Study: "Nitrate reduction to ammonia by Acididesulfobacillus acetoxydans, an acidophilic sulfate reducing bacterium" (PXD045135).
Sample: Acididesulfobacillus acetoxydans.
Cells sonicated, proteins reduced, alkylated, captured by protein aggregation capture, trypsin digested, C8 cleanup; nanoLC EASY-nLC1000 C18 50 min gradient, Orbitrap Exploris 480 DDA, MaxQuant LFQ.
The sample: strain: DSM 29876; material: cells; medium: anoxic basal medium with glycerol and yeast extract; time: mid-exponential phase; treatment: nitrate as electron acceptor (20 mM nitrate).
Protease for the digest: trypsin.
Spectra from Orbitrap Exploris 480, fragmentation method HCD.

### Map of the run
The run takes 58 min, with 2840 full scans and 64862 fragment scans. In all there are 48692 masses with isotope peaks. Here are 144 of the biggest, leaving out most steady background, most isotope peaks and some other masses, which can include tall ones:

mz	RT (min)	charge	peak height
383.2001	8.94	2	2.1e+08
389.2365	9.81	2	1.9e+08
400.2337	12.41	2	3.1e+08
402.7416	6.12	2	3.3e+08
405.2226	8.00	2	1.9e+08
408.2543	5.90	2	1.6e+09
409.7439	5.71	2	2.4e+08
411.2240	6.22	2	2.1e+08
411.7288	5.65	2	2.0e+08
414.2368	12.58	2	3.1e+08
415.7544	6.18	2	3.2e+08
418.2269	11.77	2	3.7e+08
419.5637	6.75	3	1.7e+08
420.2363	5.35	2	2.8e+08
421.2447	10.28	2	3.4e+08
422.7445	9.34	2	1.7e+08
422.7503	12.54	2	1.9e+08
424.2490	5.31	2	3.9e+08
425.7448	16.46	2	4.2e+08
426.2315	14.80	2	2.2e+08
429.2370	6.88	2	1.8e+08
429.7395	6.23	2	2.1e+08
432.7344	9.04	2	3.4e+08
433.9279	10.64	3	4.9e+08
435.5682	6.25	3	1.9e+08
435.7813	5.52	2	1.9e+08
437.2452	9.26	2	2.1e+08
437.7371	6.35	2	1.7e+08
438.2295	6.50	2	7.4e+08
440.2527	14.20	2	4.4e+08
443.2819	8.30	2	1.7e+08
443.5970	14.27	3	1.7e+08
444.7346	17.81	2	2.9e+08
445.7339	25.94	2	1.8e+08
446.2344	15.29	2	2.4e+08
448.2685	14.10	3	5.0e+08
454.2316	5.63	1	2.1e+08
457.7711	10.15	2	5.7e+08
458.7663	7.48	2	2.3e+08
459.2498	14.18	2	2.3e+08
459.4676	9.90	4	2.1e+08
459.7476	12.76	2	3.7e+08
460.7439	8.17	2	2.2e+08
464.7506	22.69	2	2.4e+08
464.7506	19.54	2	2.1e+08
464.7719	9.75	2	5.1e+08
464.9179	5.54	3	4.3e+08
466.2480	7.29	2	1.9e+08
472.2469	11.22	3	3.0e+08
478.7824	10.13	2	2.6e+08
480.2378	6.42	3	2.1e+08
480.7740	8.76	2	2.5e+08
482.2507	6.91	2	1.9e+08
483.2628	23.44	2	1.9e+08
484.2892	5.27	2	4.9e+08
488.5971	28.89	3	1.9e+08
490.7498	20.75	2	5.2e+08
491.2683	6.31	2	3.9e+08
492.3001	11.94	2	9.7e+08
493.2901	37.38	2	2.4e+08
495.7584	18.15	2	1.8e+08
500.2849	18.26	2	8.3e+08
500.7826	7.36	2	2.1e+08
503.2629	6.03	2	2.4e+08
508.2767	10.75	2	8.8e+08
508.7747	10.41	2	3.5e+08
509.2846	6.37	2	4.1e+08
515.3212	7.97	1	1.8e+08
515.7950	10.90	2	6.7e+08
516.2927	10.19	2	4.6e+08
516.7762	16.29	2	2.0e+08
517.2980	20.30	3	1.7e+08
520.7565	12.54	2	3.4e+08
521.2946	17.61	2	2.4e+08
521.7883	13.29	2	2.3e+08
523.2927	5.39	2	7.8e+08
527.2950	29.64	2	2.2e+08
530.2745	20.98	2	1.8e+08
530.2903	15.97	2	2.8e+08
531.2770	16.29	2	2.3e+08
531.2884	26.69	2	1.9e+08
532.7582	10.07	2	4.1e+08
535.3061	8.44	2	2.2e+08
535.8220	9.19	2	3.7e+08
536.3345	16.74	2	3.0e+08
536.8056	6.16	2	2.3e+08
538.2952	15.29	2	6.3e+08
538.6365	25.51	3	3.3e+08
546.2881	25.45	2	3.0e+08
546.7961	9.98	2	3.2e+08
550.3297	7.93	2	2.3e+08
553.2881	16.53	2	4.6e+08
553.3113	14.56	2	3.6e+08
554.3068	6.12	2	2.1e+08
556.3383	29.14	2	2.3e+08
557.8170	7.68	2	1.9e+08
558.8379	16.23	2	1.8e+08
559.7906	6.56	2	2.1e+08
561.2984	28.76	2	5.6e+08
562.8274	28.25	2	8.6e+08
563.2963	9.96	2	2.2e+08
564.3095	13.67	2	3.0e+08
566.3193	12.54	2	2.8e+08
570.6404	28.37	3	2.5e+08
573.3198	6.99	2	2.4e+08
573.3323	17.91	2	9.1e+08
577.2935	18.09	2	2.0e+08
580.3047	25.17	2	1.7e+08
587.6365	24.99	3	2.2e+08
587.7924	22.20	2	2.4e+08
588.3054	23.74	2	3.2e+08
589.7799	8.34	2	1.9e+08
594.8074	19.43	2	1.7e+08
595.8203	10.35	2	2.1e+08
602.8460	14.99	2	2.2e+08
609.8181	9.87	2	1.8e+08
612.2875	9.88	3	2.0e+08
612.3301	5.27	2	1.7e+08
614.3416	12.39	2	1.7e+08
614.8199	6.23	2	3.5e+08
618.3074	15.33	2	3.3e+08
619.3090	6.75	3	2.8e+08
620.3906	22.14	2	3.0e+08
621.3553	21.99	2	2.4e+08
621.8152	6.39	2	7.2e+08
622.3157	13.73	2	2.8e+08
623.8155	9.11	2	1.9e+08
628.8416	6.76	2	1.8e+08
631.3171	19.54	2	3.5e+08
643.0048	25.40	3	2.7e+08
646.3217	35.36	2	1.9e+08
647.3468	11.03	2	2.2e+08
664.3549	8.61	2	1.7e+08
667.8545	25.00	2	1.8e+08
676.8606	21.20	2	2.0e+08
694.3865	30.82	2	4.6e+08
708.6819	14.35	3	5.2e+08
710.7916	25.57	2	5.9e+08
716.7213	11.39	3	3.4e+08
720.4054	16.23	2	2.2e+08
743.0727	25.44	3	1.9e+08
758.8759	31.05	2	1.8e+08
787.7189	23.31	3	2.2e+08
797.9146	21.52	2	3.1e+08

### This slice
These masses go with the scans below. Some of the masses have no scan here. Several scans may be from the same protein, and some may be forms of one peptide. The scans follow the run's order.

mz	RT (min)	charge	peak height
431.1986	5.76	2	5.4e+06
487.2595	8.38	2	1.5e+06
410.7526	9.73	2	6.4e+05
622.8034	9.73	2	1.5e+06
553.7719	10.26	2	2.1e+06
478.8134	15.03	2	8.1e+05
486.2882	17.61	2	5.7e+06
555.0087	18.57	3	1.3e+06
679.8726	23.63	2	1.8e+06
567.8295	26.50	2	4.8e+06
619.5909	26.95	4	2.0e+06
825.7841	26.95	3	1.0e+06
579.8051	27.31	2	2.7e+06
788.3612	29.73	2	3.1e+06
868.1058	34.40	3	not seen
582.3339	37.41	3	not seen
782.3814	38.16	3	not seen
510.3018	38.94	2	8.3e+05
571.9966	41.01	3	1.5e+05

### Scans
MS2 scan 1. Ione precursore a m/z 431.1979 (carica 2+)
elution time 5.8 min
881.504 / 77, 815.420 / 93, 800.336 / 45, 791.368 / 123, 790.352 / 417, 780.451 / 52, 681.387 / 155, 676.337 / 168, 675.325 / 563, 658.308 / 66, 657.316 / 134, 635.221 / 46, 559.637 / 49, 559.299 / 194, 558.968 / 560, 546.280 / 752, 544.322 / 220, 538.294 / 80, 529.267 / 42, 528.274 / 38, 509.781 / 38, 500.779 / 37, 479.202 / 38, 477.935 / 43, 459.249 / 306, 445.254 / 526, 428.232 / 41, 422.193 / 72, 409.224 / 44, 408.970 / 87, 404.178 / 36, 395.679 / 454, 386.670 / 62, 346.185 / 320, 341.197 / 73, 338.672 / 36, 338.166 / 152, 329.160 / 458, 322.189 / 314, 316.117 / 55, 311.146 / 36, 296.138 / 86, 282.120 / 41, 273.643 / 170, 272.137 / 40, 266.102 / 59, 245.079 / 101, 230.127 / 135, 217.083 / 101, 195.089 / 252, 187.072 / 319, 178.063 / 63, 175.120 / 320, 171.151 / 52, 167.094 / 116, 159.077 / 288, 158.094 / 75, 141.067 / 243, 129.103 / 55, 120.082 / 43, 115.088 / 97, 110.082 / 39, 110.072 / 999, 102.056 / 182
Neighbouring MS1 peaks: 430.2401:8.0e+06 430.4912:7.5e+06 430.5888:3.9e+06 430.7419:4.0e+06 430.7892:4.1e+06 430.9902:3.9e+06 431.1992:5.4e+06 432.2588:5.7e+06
Fragment matches: {"y(1) +R": 175.120, "y(2) +F": 322.189, "y(3) +H": 459.249, "y(4) +S": 546.280, "y(4)^2+": 273.643, "y(5) +E": 675.325, "y(5)^2+": 338.166, "y(6) +D": 790.352, "y(6)^2+": 395.679, "b(2) +AD": 187.072, "b(3) +E": 316.117, "y(1)-NH3": 158.094, "y(4)-H2O": 528.274, "y(5)-H2O": 657.316, "y(5)-H2O^2+": 329.160, "y(6)-H2O^2+": 386.670, "a(2)": 159.077, "precursor-H2O^2+": 422.193, "int ES": 217.083, "int DE": 245.079, "immonium E": 102.056, "immonium H": 110.072, "immonium F": 120.082}
Putative peptide: ADESHFR
Match confidence: 99%
From: Penicillin binding protein transpeptidase domain (DEACI_0195, A0A8S0WQV9)

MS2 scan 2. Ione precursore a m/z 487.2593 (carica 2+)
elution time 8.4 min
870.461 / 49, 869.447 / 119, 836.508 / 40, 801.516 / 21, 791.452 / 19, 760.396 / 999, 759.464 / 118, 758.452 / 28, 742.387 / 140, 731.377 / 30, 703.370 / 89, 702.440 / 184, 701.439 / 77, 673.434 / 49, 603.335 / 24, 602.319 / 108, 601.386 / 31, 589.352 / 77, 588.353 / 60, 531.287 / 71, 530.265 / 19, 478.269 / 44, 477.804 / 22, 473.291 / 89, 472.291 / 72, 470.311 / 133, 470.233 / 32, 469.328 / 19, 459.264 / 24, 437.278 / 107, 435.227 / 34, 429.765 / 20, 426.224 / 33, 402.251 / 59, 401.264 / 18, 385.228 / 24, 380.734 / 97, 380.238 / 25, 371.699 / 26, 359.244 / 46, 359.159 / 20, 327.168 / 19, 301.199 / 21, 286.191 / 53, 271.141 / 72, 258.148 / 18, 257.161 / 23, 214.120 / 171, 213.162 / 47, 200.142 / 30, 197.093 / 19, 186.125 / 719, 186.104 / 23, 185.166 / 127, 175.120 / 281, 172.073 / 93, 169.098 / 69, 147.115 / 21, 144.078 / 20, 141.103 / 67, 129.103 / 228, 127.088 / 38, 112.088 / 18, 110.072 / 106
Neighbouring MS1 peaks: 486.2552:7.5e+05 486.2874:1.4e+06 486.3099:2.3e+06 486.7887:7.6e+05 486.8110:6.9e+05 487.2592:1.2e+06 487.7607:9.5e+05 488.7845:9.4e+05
Fragment matches: {"y(1) +R": 175.120, "y(3) +IN": 402.251, "y(4) +E": 531.287, "y(5) +A": 602.319, "y(6) +T": 703.370, "y(7) +G": 760.396, "b(2) +NV": 214.120, "b(3) +G": 271.141, "y(7)-H2O": 742.387, "y(7)-H2O^2+": 371.699, "b(2)-NH3": 197.093, "a(2)": 186.125, "int VGT": 258.148, "int GTAE": 359.159, "immonium R-NH3": 112.088}
Putative peptide: NVGTAEINR
Match confidence: 99%
From: ABC transporter (DEACI_0863, A0A8S0WWD9)

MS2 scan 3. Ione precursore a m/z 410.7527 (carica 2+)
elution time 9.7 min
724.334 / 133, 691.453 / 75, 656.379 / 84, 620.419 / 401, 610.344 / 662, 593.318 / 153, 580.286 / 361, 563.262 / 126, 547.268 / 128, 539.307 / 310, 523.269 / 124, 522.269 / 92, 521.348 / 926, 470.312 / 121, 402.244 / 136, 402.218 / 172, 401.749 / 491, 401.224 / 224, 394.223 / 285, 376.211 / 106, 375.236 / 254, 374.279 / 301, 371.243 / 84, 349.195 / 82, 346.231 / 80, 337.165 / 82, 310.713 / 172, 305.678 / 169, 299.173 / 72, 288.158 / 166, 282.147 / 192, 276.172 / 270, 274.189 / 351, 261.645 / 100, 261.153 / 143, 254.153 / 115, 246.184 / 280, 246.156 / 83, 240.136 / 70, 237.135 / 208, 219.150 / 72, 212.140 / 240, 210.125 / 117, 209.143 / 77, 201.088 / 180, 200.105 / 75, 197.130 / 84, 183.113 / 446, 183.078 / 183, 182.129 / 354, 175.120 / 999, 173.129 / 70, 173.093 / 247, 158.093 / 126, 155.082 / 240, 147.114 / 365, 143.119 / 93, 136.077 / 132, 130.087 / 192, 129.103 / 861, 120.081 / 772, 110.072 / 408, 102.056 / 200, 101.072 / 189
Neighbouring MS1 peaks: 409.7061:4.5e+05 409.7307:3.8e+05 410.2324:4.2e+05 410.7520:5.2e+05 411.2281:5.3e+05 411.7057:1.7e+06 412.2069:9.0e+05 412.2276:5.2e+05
Fragment matches: {"y(1) +K": 147.114, "y(2) +V": 246.184, "y(3) +K": 374.279, "y(4) +F": 521.348, "y(5) +V": 620.419, "y(5)^2+": 310.713, "y(6) +A": 691.453, "y(6)^2+": 346.231, "b(2) +EA": 201.088, "y(1)-H2O": 129.103, "y(1)-NH3": 130.087, "b(2)-H2O": 183.078, "b(3)-H2O": 282.147, "b(6)-H2O": 656.379, "a(1)": 102.056, "a(2)": 173.093, "precursor-H2O^2+": 401.749, "precursor-NH3^2+": 402.244, "immonium F": 120.081}
Putative peptide: EAVFKVK
Match confidence: 99%
From: DGC domain (DEACI_1463, A0A8S0WG19)

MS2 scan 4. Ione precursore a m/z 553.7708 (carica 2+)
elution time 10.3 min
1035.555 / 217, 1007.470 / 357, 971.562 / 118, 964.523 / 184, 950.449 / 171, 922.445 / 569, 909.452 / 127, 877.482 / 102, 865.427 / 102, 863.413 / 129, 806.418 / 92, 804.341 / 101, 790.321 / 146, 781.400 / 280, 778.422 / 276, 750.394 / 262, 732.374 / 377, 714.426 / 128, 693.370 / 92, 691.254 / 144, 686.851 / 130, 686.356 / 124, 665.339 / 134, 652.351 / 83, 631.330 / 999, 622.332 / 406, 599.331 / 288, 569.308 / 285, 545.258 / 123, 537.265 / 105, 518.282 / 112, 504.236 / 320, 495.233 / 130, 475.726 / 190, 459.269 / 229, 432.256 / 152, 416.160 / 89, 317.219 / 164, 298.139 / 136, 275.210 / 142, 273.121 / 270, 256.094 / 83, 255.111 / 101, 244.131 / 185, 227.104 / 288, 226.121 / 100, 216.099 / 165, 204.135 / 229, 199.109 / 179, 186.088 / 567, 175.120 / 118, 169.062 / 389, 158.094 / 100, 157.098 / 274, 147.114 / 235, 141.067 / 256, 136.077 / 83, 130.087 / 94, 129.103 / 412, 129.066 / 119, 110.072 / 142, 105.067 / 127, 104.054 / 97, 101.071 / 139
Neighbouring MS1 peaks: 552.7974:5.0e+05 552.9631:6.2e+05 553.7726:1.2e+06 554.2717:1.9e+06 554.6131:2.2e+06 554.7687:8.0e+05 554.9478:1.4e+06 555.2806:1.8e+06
Fragment matches: {"y(1) +K": 147.114, "y(2) +G": 204.135, "y(3) +I": 317.219, "y(5) +HD": 569.308, "y(6) +Y": 732.374, "y(7) +M": 863.413, "y(8) +S": 950.449, "y(8)^2+": 475.726, "y(9) +G": 1007.470, "y(9)^2+": 504.236, "b(2) +VG": 157.098, "b(3) +S": 244.131, "b(7)": 790.321, "y(1)-NH3": 130.087, "y(9)-H2O^2+": 495.233, "b(3)-H2O": 226.121, "a(2)": 129.103, "precursor-NH3^2+": 545.258, "int YHD": 416.160, "immonium M": 104.054, "immonium H": 110.072, "immonium Y": 136.077}
Putative peptide: VGSMYHDIGK
Match confidence: 99%
From: HD/PDEase domain protein (DEACI_1275, A0A8S0VYY6)
Likely co-fragmented peptide: ANSQPEASVLQM(ox)DKK/3 at m/z 554.61, with b(2) 186.088, b(3) 273.121, y(2) 275.210, y(6) 778.422, y(7) 877.482, y(8) 964.523, y(9) 1035.555

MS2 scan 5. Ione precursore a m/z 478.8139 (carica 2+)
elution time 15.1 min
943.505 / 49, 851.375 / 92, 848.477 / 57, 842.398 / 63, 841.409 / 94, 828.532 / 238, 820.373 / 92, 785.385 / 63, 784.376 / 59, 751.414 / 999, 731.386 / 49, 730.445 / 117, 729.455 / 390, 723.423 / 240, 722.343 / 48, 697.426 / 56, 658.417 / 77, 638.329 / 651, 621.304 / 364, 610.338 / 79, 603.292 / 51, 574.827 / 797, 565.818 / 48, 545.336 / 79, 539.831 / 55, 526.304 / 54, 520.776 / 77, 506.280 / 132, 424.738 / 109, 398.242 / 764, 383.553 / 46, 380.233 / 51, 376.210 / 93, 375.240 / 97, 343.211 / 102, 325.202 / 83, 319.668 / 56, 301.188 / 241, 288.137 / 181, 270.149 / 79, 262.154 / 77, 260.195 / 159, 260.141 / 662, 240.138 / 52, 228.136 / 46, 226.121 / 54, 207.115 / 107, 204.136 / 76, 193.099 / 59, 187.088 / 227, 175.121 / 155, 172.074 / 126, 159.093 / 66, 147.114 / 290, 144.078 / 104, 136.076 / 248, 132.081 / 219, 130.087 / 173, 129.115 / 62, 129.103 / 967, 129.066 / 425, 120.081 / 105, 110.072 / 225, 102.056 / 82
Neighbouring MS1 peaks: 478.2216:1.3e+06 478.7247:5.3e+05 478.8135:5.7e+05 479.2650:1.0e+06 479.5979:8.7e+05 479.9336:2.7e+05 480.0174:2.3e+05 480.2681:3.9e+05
Fragment matches: {"y(1) +K": 147.114, "y(2) +L": 260.195, "y(6)": 658.417, "y(7) +A": 729.455, "y(8) +V": 828.532, "b(7)": 697.426, "y(1)-H2O": 129.103, "y(1)-NH3": 130.087, "immonium E": 102.056}
Putative peptide: KVAGVLELK
Match confidence: 90%
From: ABC transporter (DEACI_0863, A0A8S0WWD9)

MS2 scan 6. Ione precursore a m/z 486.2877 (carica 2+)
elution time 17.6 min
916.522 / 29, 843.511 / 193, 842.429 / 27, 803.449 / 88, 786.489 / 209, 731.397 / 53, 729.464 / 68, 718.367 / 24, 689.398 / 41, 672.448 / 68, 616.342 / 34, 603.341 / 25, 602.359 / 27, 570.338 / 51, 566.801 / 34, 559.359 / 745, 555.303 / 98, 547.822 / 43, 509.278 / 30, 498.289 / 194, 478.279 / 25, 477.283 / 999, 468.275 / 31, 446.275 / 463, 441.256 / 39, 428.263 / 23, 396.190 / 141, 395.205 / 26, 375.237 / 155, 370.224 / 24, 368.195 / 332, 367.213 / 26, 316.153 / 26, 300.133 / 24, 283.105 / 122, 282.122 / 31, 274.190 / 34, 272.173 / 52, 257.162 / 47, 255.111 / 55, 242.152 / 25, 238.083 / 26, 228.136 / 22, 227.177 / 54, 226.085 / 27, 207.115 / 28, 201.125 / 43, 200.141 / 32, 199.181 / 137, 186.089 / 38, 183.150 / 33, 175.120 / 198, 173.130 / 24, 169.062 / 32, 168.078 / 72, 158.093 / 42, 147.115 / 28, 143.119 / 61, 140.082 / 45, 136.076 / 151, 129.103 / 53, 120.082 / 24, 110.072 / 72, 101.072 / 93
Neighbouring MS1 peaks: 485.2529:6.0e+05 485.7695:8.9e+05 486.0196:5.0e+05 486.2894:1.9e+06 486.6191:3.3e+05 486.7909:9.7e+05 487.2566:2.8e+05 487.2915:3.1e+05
Fragment matches: {"y(1) +R": 175.120, "y(2) +V": 274.190, "y(3) +T": 375.237, "y(4) +A": 446.275, "y(5) +L": 559.359, "y(6) +I": 672.448, "y(7) +G": 729.464, "y(8) +G": 786.489, "y(9) +G": 843.511, "b(2) +QG": 186.089, "b(4) +GG": 300.133, "y(2)-NH3": 257.162, "y(4)-H2O": 428.263, "b(2)-H2O": 168.078, "b(2)-NH3": 169.062, "b(3)-NH3": 226.085, "b(4)-H2O": 282.122, "b(4)-NH3": 283.105, "b(5)-H2O": 395.205, "b(5)-NH3": 396.190, "b(6)-NH3": 509.278, "a(1)": 101.072, "a(2)": 158.093, "precursor-H2O^2+": 477.283, "int TV-CO": 173.130, "int IL-CO": 199.181, "int TV": 201.125, "int IL": 227.177, "int GGI": 228.136}
Putative peptide: QGGGILATVR
Match confidence: 99%
From: Imidazolonepropionase (hutI, A0A8S0X3M5)

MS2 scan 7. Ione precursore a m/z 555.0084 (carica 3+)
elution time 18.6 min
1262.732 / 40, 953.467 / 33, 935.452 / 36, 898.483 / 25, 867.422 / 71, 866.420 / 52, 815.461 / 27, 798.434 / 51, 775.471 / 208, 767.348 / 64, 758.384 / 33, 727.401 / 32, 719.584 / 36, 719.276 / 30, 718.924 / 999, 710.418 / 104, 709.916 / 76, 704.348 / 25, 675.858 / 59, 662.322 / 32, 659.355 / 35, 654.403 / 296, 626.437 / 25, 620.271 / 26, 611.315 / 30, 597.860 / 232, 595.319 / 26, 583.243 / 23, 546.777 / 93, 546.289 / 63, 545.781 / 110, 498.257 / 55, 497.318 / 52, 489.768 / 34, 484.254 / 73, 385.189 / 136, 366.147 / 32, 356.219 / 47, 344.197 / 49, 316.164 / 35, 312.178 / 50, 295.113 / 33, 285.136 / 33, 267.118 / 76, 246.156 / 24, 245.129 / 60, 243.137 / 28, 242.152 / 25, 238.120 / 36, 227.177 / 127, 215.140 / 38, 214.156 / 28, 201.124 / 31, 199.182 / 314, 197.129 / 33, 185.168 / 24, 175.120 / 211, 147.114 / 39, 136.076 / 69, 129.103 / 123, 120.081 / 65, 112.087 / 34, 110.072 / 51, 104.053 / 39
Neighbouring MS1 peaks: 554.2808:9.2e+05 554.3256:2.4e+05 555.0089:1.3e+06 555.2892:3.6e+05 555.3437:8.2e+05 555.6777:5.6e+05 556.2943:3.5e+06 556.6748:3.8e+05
Fragment matches: {"y(1) +R": 175.120, "y(5)": 626.437, "y(8)^2+ +PNR": 497.318, "y(10)^2+ +SN": 597.860, "y(11)^2+ +L": 654.403, "y(12)^2+ +E": 718.924, "y(13)^2+ +L": 775.471, "b(2) +LL": 227.177, "b(3) +E": 356.219, "y(12)-H2O^2+": 709.916, "y(12)-NH3^2+": 710.418, "a(2)": 199.182, "int LS": 201.124, "int LE-CO": 215.140, "int LE": 243.137, "immonium R-NH3": 112.087}
Putative peptide: LLELSNPNRPLLKR
Match confidence: 99%
From: HD/PDEase domain protein (DEACI_1275, A0A8S0VYY6)

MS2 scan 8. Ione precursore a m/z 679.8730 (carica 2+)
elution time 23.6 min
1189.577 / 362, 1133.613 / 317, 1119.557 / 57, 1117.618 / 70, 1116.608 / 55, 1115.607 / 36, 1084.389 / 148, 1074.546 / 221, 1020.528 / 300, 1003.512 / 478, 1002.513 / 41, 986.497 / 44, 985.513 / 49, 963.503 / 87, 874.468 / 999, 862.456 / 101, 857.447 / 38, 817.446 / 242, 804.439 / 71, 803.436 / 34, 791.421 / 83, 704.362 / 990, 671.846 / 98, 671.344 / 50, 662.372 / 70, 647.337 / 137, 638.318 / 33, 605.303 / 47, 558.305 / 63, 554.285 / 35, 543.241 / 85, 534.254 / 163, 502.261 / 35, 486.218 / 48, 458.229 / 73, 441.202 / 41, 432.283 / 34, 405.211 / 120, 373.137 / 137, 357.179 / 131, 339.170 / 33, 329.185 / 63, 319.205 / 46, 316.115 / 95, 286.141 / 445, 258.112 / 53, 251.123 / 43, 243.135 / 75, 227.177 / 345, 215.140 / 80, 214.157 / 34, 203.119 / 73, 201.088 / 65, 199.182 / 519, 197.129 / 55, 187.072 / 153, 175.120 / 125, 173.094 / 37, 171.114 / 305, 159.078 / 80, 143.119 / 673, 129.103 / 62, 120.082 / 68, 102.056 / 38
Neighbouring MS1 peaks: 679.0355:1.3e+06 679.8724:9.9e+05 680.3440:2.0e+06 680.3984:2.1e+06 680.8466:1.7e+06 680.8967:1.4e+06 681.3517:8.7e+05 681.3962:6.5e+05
Fragment matches: {"y(1) +R": 175.120, "y(6)": 605.303, "y(7) +V": 704.362, "y(8) +V": 803.436, "y(9) +A": 874.468, "y(10) +E": 1003.512, "y(10)^2+": 502.261, "y(11) +L": 1116.608, "b(2) +EI": 243.135, "y(9)-NH3": 857.447, "y(10)-H2O": 985.513, "y(10)-NH3": 986.497, "a(1)": 102.056, "a(2)": 215.140, "precursor-NH3^2+": 671.344, "y(11) 13C": 1117.618}
Putative peptide: EILEAVVTNGTGR
Match confidence: 98%
From: Penicillin binding protein transpeptidase domain (DEACI_0195, A0A8S0WQV9)
Likely co-fragmented peptide: IILGTAETEIATK/2 at m/z 680.39, with b(2) 227.177, y(4) 432.283, y(6) 662.372, y(8) 862.456, y(9) 963.503

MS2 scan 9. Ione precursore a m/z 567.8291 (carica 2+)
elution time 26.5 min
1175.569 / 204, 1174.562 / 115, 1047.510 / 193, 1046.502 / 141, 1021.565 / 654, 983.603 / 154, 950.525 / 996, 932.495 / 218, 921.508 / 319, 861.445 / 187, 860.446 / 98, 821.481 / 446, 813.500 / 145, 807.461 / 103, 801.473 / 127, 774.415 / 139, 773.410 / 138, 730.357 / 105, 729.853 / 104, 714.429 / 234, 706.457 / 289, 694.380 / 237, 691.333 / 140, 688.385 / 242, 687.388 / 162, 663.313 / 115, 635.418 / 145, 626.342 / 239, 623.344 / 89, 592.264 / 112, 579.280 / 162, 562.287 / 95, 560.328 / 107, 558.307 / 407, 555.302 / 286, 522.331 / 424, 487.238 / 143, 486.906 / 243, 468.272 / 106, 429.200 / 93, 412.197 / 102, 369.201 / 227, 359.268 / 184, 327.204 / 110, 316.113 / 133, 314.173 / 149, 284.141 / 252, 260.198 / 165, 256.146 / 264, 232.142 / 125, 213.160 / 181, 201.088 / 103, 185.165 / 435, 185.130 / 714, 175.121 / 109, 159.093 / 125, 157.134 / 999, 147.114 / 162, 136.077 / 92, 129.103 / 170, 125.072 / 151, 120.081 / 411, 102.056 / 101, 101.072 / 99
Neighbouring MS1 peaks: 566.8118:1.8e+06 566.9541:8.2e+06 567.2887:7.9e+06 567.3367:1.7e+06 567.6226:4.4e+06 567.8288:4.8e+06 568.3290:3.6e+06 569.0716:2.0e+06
Fragment matches: {"y(1) +K": 147.114, "y(2) +L": 260.198, "y(3) +V": 359.268, "y(4) +Y": 522.331, "y(5) +I": 635.418, "y(6) +A": 706.457, "y(7) +D": 821.481, "y(8) +E": 950.525, "y(9) +A": 1021.565, "b(2) +LA": 185.130, "b(3) +E": 314.173, "b(4) +D": 429.200, "y(1)-H2O": 129.103, "a(2)": 157.134, "int VL-CO": 185.165, "int AE": 201.088, "int VL": 213.160, "int AED": 316.113, "immonium E": 102.056, "immonium Y": 136.077}
Putative peptide: LAEDAIYVLK
Match confidence: 99%
From: ABC transporter (DEACI_0863, A0A8S0WWD9)
Likely co-fragmented peptide: AGIPWQDASFASVHGR/3 at m/z 566.95, with y(1) 175.121, y(2) 232.142, y(3) 369.201, y(4) 468.272, y(5) 555.302, y(6) 626.342, y(7) 773.410, y(8) 860.446, y(10) 1046.502, y(11) 1174.562

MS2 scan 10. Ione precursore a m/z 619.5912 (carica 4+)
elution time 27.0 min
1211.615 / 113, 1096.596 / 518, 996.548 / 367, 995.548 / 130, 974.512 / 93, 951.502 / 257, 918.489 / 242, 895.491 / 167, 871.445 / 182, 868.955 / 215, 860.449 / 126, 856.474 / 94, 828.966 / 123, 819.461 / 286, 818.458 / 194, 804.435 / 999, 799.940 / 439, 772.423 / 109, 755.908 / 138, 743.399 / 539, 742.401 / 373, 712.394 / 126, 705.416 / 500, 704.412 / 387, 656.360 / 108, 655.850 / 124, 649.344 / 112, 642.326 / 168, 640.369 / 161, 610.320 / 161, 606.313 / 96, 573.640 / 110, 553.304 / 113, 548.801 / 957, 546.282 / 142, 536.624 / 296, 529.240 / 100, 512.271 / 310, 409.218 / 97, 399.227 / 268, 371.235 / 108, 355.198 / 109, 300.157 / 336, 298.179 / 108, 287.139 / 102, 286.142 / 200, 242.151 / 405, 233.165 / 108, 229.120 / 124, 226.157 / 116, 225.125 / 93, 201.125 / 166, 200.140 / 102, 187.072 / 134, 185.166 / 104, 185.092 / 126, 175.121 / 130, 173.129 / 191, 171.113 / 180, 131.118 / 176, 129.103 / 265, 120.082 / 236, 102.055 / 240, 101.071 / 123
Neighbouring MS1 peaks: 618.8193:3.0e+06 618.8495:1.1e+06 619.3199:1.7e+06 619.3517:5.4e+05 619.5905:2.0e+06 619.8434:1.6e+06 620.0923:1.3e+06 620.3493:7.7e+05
Fragment matches: {"y(1) +R": 175.121, "y(3) +FS": 409.218, "y(4) +H": 546.282, "y(6) +PV": 742.401, "y(7) +E": 871.445, "y(9) +PK": 1096.596, "y(9)^2+": 548.801, "y(10) +D": 1211.615, "y(10)^2+": 606.313, "y(11)^2+ +V": 655.850, "y(12)^2+ +I": 712.394, "y(13)^2+ +S": 755.908, "y(14)^2+ +P": 804.435, "y(14)^3+": 536.624, "y(15)^2+ +E": 868.955, "y(16)^2+ +V": 918.489, "b(2) +IG": 171.113, "b(3) +E": 300.157, "b(4) +V": 399.227, "b(6) +LQ": 640.369, "y(15)-NH3^2+": 860.449, "int SI-CO": 173.129, "int PS": 185.092, "int GE": 187.072, "int SI": 201.125, "int PK": 226.157, "int EV": 229.120, "int LQ": 242.151, "int GEV": 286.142, "int PSI": 298.179, "int PKE": 355.198, "int PSIVD": 512.271, "immonium Q": 101.071, "immonium E": 102.055, "immonium F": 120.082}
Putative peptide: IGEVLQVEPSIVDPKEPVHFSR
Match confidence: 99%
From: ABC transporter (DEACI_0863, A0A8S0WWD9)

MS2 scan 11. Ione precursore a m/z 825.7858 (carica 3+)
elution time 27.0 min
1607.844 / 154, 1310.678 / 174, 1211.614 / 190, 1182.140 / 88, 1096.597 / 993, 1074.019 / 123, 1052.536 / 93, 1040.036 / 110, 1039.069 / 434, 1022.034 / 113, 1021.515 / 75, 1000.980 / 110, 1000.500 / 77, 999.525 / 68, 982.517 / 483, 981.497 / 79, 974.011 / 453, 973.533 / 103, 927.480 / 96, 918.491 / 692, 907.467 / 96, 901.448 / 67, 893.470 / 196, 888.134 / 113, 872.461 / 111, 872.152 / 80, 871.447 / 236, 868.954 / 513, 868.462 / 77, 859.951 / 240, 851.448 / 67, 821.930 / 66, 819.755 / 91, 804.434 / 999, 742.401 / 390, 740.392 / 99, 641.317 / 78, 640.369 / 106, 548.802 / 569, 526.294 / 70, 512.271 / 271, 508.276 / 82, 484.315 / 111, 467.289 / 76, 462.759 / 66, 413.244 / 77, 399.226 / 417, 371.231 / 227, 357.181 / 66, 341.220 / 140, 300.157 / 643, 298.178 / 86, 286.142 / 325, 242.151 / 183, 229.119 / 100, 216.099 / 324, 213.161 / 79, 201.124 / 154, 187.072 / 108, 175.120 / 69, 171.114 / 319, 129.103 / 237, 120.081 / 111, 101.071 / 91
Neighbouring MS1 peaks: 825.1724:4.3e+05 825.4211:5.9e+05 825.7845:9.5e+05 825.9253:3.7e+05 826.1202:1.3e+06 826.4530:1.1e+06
The same neutral mass as scan 10, in a different charge state and at about the same time. The peaks in common include that scan's y(6), y(7), y(9), y(9)^2+, y(10), y(14)^2+, y(15)^2+ and y(16)^2+.
Fragment matches: {"y(1) +R": 175.120, "y(6)": 742.401, "y(7) +E": 871.447, "y(9) +PK": 1096.597, "y(9)^2+": 548.802, "y(10) +D": 1211.614, "y(11) +V": 1310.678, "y(14) +PSI": 1607.844, "y(14)^2+": 804.434, "y(15)^2+ +E": 868.954, "y(16)^2+ +V": 918.491, "y(17)^2+ +Q": 982.517, "y(18)^2+ +L": 1039.069, "b(2) +IG": 171.114, "b(3) +E": 300.157, "b(4) +V": 399.226, "b(6) +LQ": 640.369, "y(15)-H2O^2+": 859.951, "y(17)-NH3^2+": 974.011, "b(8)-NH3": 851.448, "a(4)": 371.231, "int GE": 187.072, "int SI": 201.124, "int VL": 213.161, "int EV": 229.119, "int LQ": 242.151, "int GEV": 286.142, "int PSI": 298.178, "int VLQ": 341.220, "int QVE": 357.181, "int PSIVD": 512.271, "immonium Q": 101.071, "immonium F": 120.081}
Putative peptide: IGEVLQVEPSIVDPKEPVHFSR
Match confidence: 99%
From: ABC transporter (DEACI_0863, A0A8S0WWD9)

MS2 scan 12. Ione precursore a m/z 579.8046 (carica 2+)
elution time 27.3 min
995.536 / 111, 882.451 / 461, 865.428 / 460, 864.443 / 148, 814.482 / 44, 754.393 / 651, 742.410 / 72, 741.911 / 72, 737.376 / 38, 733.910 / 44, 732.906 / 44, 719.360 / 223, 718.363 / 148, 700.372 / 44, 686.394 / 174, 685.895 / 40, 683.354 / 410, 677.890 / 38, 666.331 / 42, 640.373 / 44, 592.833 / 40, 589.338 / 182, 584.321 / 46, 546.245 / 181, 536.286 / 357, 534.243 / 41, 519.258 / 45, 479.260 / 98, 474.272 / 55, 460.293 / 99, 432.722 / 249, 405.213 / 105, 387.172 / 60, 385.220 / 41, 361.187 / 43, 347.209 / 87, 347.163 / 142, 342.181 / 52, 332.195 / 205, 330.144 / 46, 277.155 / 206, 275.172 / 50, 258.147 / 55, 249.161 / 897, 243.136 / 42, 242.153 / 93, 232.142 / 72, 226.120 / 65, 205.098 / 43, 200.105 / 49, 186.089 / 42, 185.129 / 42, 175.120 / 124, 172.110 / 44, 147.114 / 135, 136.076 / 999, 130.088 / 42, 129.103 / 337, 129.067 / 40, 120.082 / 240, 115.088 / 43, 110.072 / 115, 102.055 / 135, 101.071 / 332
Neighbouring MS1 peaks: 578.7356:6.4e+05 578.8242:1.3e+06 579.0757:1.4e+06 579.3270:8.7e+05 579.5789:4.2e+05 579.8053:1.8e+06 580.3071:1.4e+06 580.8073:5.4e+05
Fragment matches: {"y(1) +K": 147.114, "y(2) +Q": 275.172, "y(3) +G": 332.195, "y(4) +F": 479.260, "y(5) +G": 536.286, "y(6) +F": 683.354, "y(6)^2+": 342.181, "y(7) +A": 754.393, "y(8) +Q": 882.451, "y(9) +L": 995.536, "b(2) +YL": 277.155, "b(3) +Q": 405.213, "y(1)-H2O": 129.103, "y(1)-NH3": 130.088, "y(2)-NH3": 258.147, "y(5)-NH3": 519.258, "y(6)-NH3": 666.331, "y(8)-NH3": 865.428, "a(2)": 249.161, "int QA-CO": 172.110, "int GQ": 186.089, "int QA": 200.105, "int FG": 205.098, "int LQ": 242.153, "immonium Q": 101.071, "immonium F": 120.082, "immonium Y": 136.076}
Putative peptide: YLQAFGFGQK
Match confidence: 99%
From: Penicillin binding protein transpeptidase domain (DEACI_0195, A0A8S0WQV9)
Likely co-fragmented peptide: RLDSLTKPQGSLGQLEEIATR/4 at m/z 578.82, with y(1) 175.120, b(3) 385.220, y(4) 460.293, y(5) 589.338, b(7) 814.482

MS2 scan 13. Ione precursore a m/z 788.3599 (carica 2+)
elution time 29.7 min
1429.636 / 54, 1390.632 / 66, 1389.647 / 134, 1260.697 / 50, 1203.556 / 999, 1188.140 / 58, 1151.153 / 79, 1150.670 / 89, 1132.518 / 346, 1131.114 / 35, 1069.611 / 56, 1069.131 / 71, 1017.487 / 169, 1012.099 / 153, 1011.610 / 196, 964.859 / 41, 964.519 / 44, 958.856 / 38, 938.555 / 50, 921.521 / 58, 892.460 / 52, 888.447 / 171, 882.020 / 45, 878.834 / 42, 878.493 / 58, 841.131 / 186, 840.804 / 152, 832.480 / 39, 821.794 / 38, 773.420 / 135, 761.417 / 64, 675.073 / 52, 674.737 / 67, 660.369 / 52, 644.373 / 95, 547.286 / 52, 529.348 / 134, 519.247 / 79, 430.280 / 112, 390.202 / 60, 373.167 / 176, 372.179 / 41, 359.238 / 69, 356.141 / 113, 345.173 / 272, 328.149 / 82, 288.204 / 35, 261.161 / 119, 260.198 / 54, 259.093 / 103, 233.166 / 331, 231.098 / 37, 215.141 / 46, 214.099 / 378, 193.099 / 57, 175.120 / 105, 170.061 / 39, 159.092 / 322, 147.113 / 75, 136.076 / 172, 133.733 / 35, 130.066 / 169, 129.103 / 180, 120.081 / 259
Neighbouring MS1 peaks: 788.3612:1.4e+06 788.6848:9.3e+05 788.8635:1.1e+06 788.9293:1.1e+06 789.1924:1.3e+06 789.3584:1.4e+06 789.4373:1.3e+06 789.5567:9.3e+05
Fragment matches: {"y(1) +R": 175.120, "y(2) +I": 288.204, "y(3) +A": 359.238, "y(4) +A": 430.280, "y(5) +V": 529.348, "y(6) +D": 644.373, "y(7) +E": 773.420, "y(8) +D": 888.447, "y(9) +E": 1017.487, "y(10) +D": 1132.518, "y(11) +A": 1203.556, "y(12) +W": 1389.647, "b(2) +WW": 373.167, "a(2)": 345.173, "immonium W": 159.092}
Putative peptide: WWADEDEDVAAIR
Match confidence: 99%
From: Penicillin binding protein transpeptidase domain (DEACI_0195, A0A8S0WQV9)

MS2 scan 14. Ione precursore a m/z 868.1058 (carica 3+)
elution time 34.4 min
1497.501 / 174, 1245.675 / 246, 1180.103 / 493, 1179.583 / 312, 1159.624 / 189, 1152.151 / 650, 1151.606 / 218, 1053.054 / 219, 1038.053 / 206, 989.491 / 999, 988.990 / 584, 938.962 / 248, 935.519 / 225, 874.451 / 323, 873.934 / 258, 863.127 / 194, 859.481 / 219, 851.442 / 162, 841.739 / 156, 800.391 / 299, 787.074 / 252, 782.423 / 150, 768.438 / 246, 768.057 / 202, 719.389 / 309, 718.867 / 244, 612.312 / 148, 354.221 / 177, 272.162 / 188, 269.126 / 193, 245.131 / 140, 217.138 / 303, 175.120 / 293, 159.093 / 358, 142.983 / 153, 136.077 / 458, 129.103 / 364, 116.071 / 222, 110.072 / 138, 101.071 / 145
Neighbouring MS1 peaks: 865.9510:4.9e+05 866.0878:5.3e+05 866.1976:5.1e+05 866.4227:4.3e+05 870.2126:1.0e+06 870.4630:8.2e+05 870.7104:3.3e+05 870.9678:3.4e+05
Fragment matches: {"y(1) +R": 175.120, "y(12)^2+": 718.867, "y(13)^2+ +Y": 800.391, "y(14)^2+ +F": 873.934, "y(16)^2+ +TE": 988.990, "y(20)^2+": 1179.583, "b(2) +ML": 245.131, "a(2)": 217.138, "int GPN": 269.126, "immonium Y": 136.077, "y(16)^2+ 13C": 989.491}
Putative peptide: MLGPNITEFYPEEMPNLPPRTR
Match confidence: 90%
From: NADH-quinone oxidoreductase subunit I (nuoI, A0A8S0W9L9)

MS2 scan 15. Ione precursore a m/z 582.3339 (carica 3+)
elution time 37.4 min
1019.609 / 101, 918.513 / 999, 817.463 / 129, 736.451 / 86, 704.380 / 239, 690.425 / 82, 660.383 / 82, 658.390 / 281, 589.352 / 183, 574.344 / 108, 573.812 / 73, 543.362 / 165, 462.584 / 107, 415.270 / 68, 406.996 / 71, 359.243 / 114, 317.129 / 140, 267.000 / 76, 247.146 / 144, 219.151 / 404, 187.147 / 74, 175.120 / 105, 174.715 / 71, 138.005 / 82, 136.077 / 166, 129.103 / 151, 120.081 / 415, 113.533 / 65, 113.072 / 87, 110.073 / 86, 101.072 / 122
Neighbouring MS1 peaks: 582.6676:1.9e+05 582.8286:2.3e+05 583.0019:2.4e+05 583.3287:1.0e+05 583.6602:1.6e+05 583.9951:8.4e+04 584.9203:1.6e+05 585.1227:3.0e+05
Fragment matches: {"y(1) +R": 175.120, "y(3) +LA": 359.243, "y(5) +AL": 543.362, "y(6) +F": 690.425, "y(9) +TDL": 1019.609, "y(10)^2+ +K": 574.344, "y(12)^2+ +PA": 658.390, "b(3) +GMQ": 317.129, "immonium Q": 101.072, "immonium F": 120.081}
Putative peptide: GMQIPAKTDLFALLAR
Match confidence: 99%
From: ABC transporter (DEACI_0863, A0A8S0WWD9)
Likely co-fragmented peptide: FVTLDLMGLR/2 at m/z 582.83, with b(2) 247.146, y(5) 589.352, y(6) 704.380, y(7) 817.463, y(8) 918.513

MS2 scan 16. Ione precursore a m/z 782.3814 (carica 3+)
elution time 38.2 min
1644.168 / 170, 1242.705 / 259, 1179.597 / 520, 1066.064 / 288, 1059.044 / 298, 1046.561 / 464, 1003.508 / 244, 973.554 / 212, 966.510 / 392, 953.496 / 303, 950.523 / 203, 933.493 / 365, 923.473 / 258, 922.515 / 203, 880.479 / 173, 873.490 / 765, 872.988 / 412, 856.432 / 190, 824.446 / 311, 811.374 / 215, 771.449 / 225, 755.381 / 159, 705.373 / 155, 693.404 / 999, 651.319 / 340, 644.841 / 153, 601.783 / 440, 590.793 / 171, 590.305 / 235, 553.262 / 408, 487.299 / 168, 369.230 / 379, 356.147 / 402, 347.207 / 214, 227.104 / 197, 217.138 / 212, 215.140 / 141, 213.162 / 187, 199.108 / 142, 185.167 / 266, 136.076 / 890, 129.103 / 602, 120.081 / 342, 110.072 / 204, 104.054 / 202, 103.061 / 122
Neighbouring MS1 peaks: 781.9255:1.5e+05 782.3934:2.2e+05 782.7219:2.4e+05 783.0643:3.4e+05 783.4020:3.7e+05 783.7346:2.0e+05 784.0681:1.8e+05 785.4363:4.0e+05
Fragment matches: {"y(3) +PPR": 369.230, "y(6) +PNL": 693.404, "y(6)^2+": 347.207, "y(7) +M": 824.446, "y(8) +E": 953.496, "y(10) +PE": 1179.597, "y(10)^2+": 590.305, "b(8)": 856.432, "b(9) +F": 1003.508, "a(2)": 217.138, "int PEE": 356.147, "immonium M": 104.054, "immonium F": 120.081, "immonium Y": 136.076}
Putative peptide: MLGPNITEFYPEEMPNLPPR
Match confidence: 90%
From: NADH-quinone oxidoreductase subunit I (nuoI, A0A8S0W9L9)

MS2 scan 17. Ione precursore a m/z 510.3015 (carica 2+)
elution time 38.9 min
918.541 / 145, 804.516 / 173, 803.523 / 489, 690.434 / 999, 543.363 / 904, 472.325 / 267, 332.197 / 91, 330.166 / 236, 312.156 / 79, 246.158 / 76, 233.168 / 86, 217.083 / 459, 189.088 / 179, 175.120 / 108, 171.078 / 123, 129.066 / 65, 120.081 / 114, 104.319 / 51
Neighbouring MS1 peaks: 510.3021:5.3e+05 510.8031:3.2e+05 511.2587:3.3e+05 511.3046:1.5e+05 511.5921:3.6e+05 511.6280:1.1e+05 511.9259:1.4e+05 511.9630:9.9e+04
Compared with scan 15, the neutral mass is about 725.39 Da lighter. Recurring here: scan 15's y(1), y(5) and y(6).
Fragment matches: {"y(1) +R": 175.120, "y(2) +A": 246.158, "y(4) +LL": 472.325, "y(5) +A": 543.363, "y(6) +F": 690.434, "y(7) +L": 803.523, "y(8) +D": 918.541, "b(2) +TD": 217.083, "b(3) +L": 330.166, "b(3)-H2O": 312.156, "a(2)": 189.088, "int LFA": 332.197, "immonium F": 120.081}
Putative peptide: TDLFALLAR
Match confidence: 99%
From: ABC transporter (DEACI_0863, A0A8S0WWD9)

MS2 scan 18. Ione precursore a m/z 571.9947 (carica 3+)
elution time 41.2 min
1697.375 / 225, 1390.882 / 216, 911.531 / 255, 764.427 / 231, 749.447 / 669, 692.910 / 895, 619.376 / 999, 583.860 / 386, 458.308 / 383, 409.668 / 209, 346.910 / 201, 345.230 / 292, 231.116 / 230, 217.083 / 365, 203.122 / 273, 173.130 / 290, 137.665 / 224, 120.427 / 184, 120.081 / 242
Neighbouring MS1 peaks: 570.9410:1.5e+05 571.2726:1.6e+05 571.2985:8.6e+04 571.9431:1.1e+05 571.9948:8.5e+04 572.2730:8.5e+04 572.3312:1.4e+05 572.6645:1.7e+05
Fragment matches: {"y(10)^2+": 583.860, "y(11)^2+ +A": 619.376, "y(12)^2+ +F": 692.910, "y(13)^2+ +L": 749.447, "b(2) +TD": 217.083, "immonium F": 120.081}
Putative peptide: TDLFALLARLPEAQR
Match confidence: 90%
From: ABC transporter (DEACI_0863, A0A8S0WWD9)

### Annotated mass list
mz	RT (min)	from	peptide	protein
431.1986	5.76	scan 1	ADESHFR	Penicillin binding protein transpeptidase domain (A0A8S0WQV9)
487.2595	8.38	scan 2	NVGTAEINR	ABC transporter (A0A8S0WWD9)
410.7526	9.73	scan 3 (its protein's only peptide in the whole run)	EAVFKVK	DGC domain (A0A8S0WG19) (rests on one peptide)
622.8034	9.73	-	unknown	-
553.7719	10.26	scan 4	VGSMYHDIGK	HD/PDEase domain protein (A0A8S0VYY6)
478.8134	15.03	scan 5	KVAGVLELK	ABC transporter (A0A8S0WWD9)
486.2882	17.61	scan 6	QGGGILATVR	hutI
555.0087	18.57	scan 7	LLELSNPNRPLLKR	HD/PDEase domain protein (A0A8S0VYY6)
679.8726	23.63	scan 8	EILEAVVTNGTGR	Penicillin binding protein transpeptidase domain (A0A8S0WQV9)
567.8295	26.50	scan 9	LAEDAIYVLK	ABC transporter (A0A8S0WWD9)
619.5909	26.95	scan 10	IGEVLQVEPSIVDPKEPVHFSR	ABC transporter (A0A8S0WWD9)
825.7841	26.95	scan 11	IGEVLQVEPSIVDPKEPVHFSR	ABC transporter (A0A8S0WWD9)
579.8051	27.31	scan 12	YLQAFGFGQK	Penicillin binding protein transpeptidase domain (A0A8S0WQV9)
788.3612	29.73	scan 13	WWADEDEDVAAIR	Penicillin binding protein transpeptidase domain (A0A8S0WQV9)
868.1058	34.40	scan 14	MLGPNITEFYPEEMPNLPPRTR	nuoI
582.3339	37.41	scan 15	GMQIPAKTDLFALLAR	ABC transporter (A0A8S0WWD9)
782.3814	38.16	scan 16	MLGPNITEFYPEEMPNLPPR	nuoI
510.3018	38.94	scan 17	TDLFALLAR	ABC transporter (A0A8S0WWD9)
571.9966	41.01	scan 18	TDLFALLARLPEAQR	ABC transporter (A0A8S0WWD9)

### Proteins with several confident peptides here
- Scans 1, 8, 12 and 13: 4 peptides of Penicillin binding protein transpeptidase domain (DEACI_0195, A0A8S0WQV9). These scans cover residues 44-50, 374-383, 475-487 and 657-669 of its 685 residues.
- Scans 2, 5, 9, 10, 11, 15, 17 and 18: 7 peptides of ABC transporter (DEACI_0863, A0A8S0WWD9). These scans cover residues 101-119, 150-171 and 471-501 of its 741 residues.
- Scans 4 and 7: 2 peptides of HD/PDEase domain protein (DEACI_1275, A0A8S0VYY6). These scans cover residues 469-482 and 517-526 of its 772 residues.
- Scans 14 and 16: 2 peptides of NADH-quinone oxidoreductase subunit I (nuoI, A0A8S0W9L9). These scans cover residues 17-38 of its 136 residues.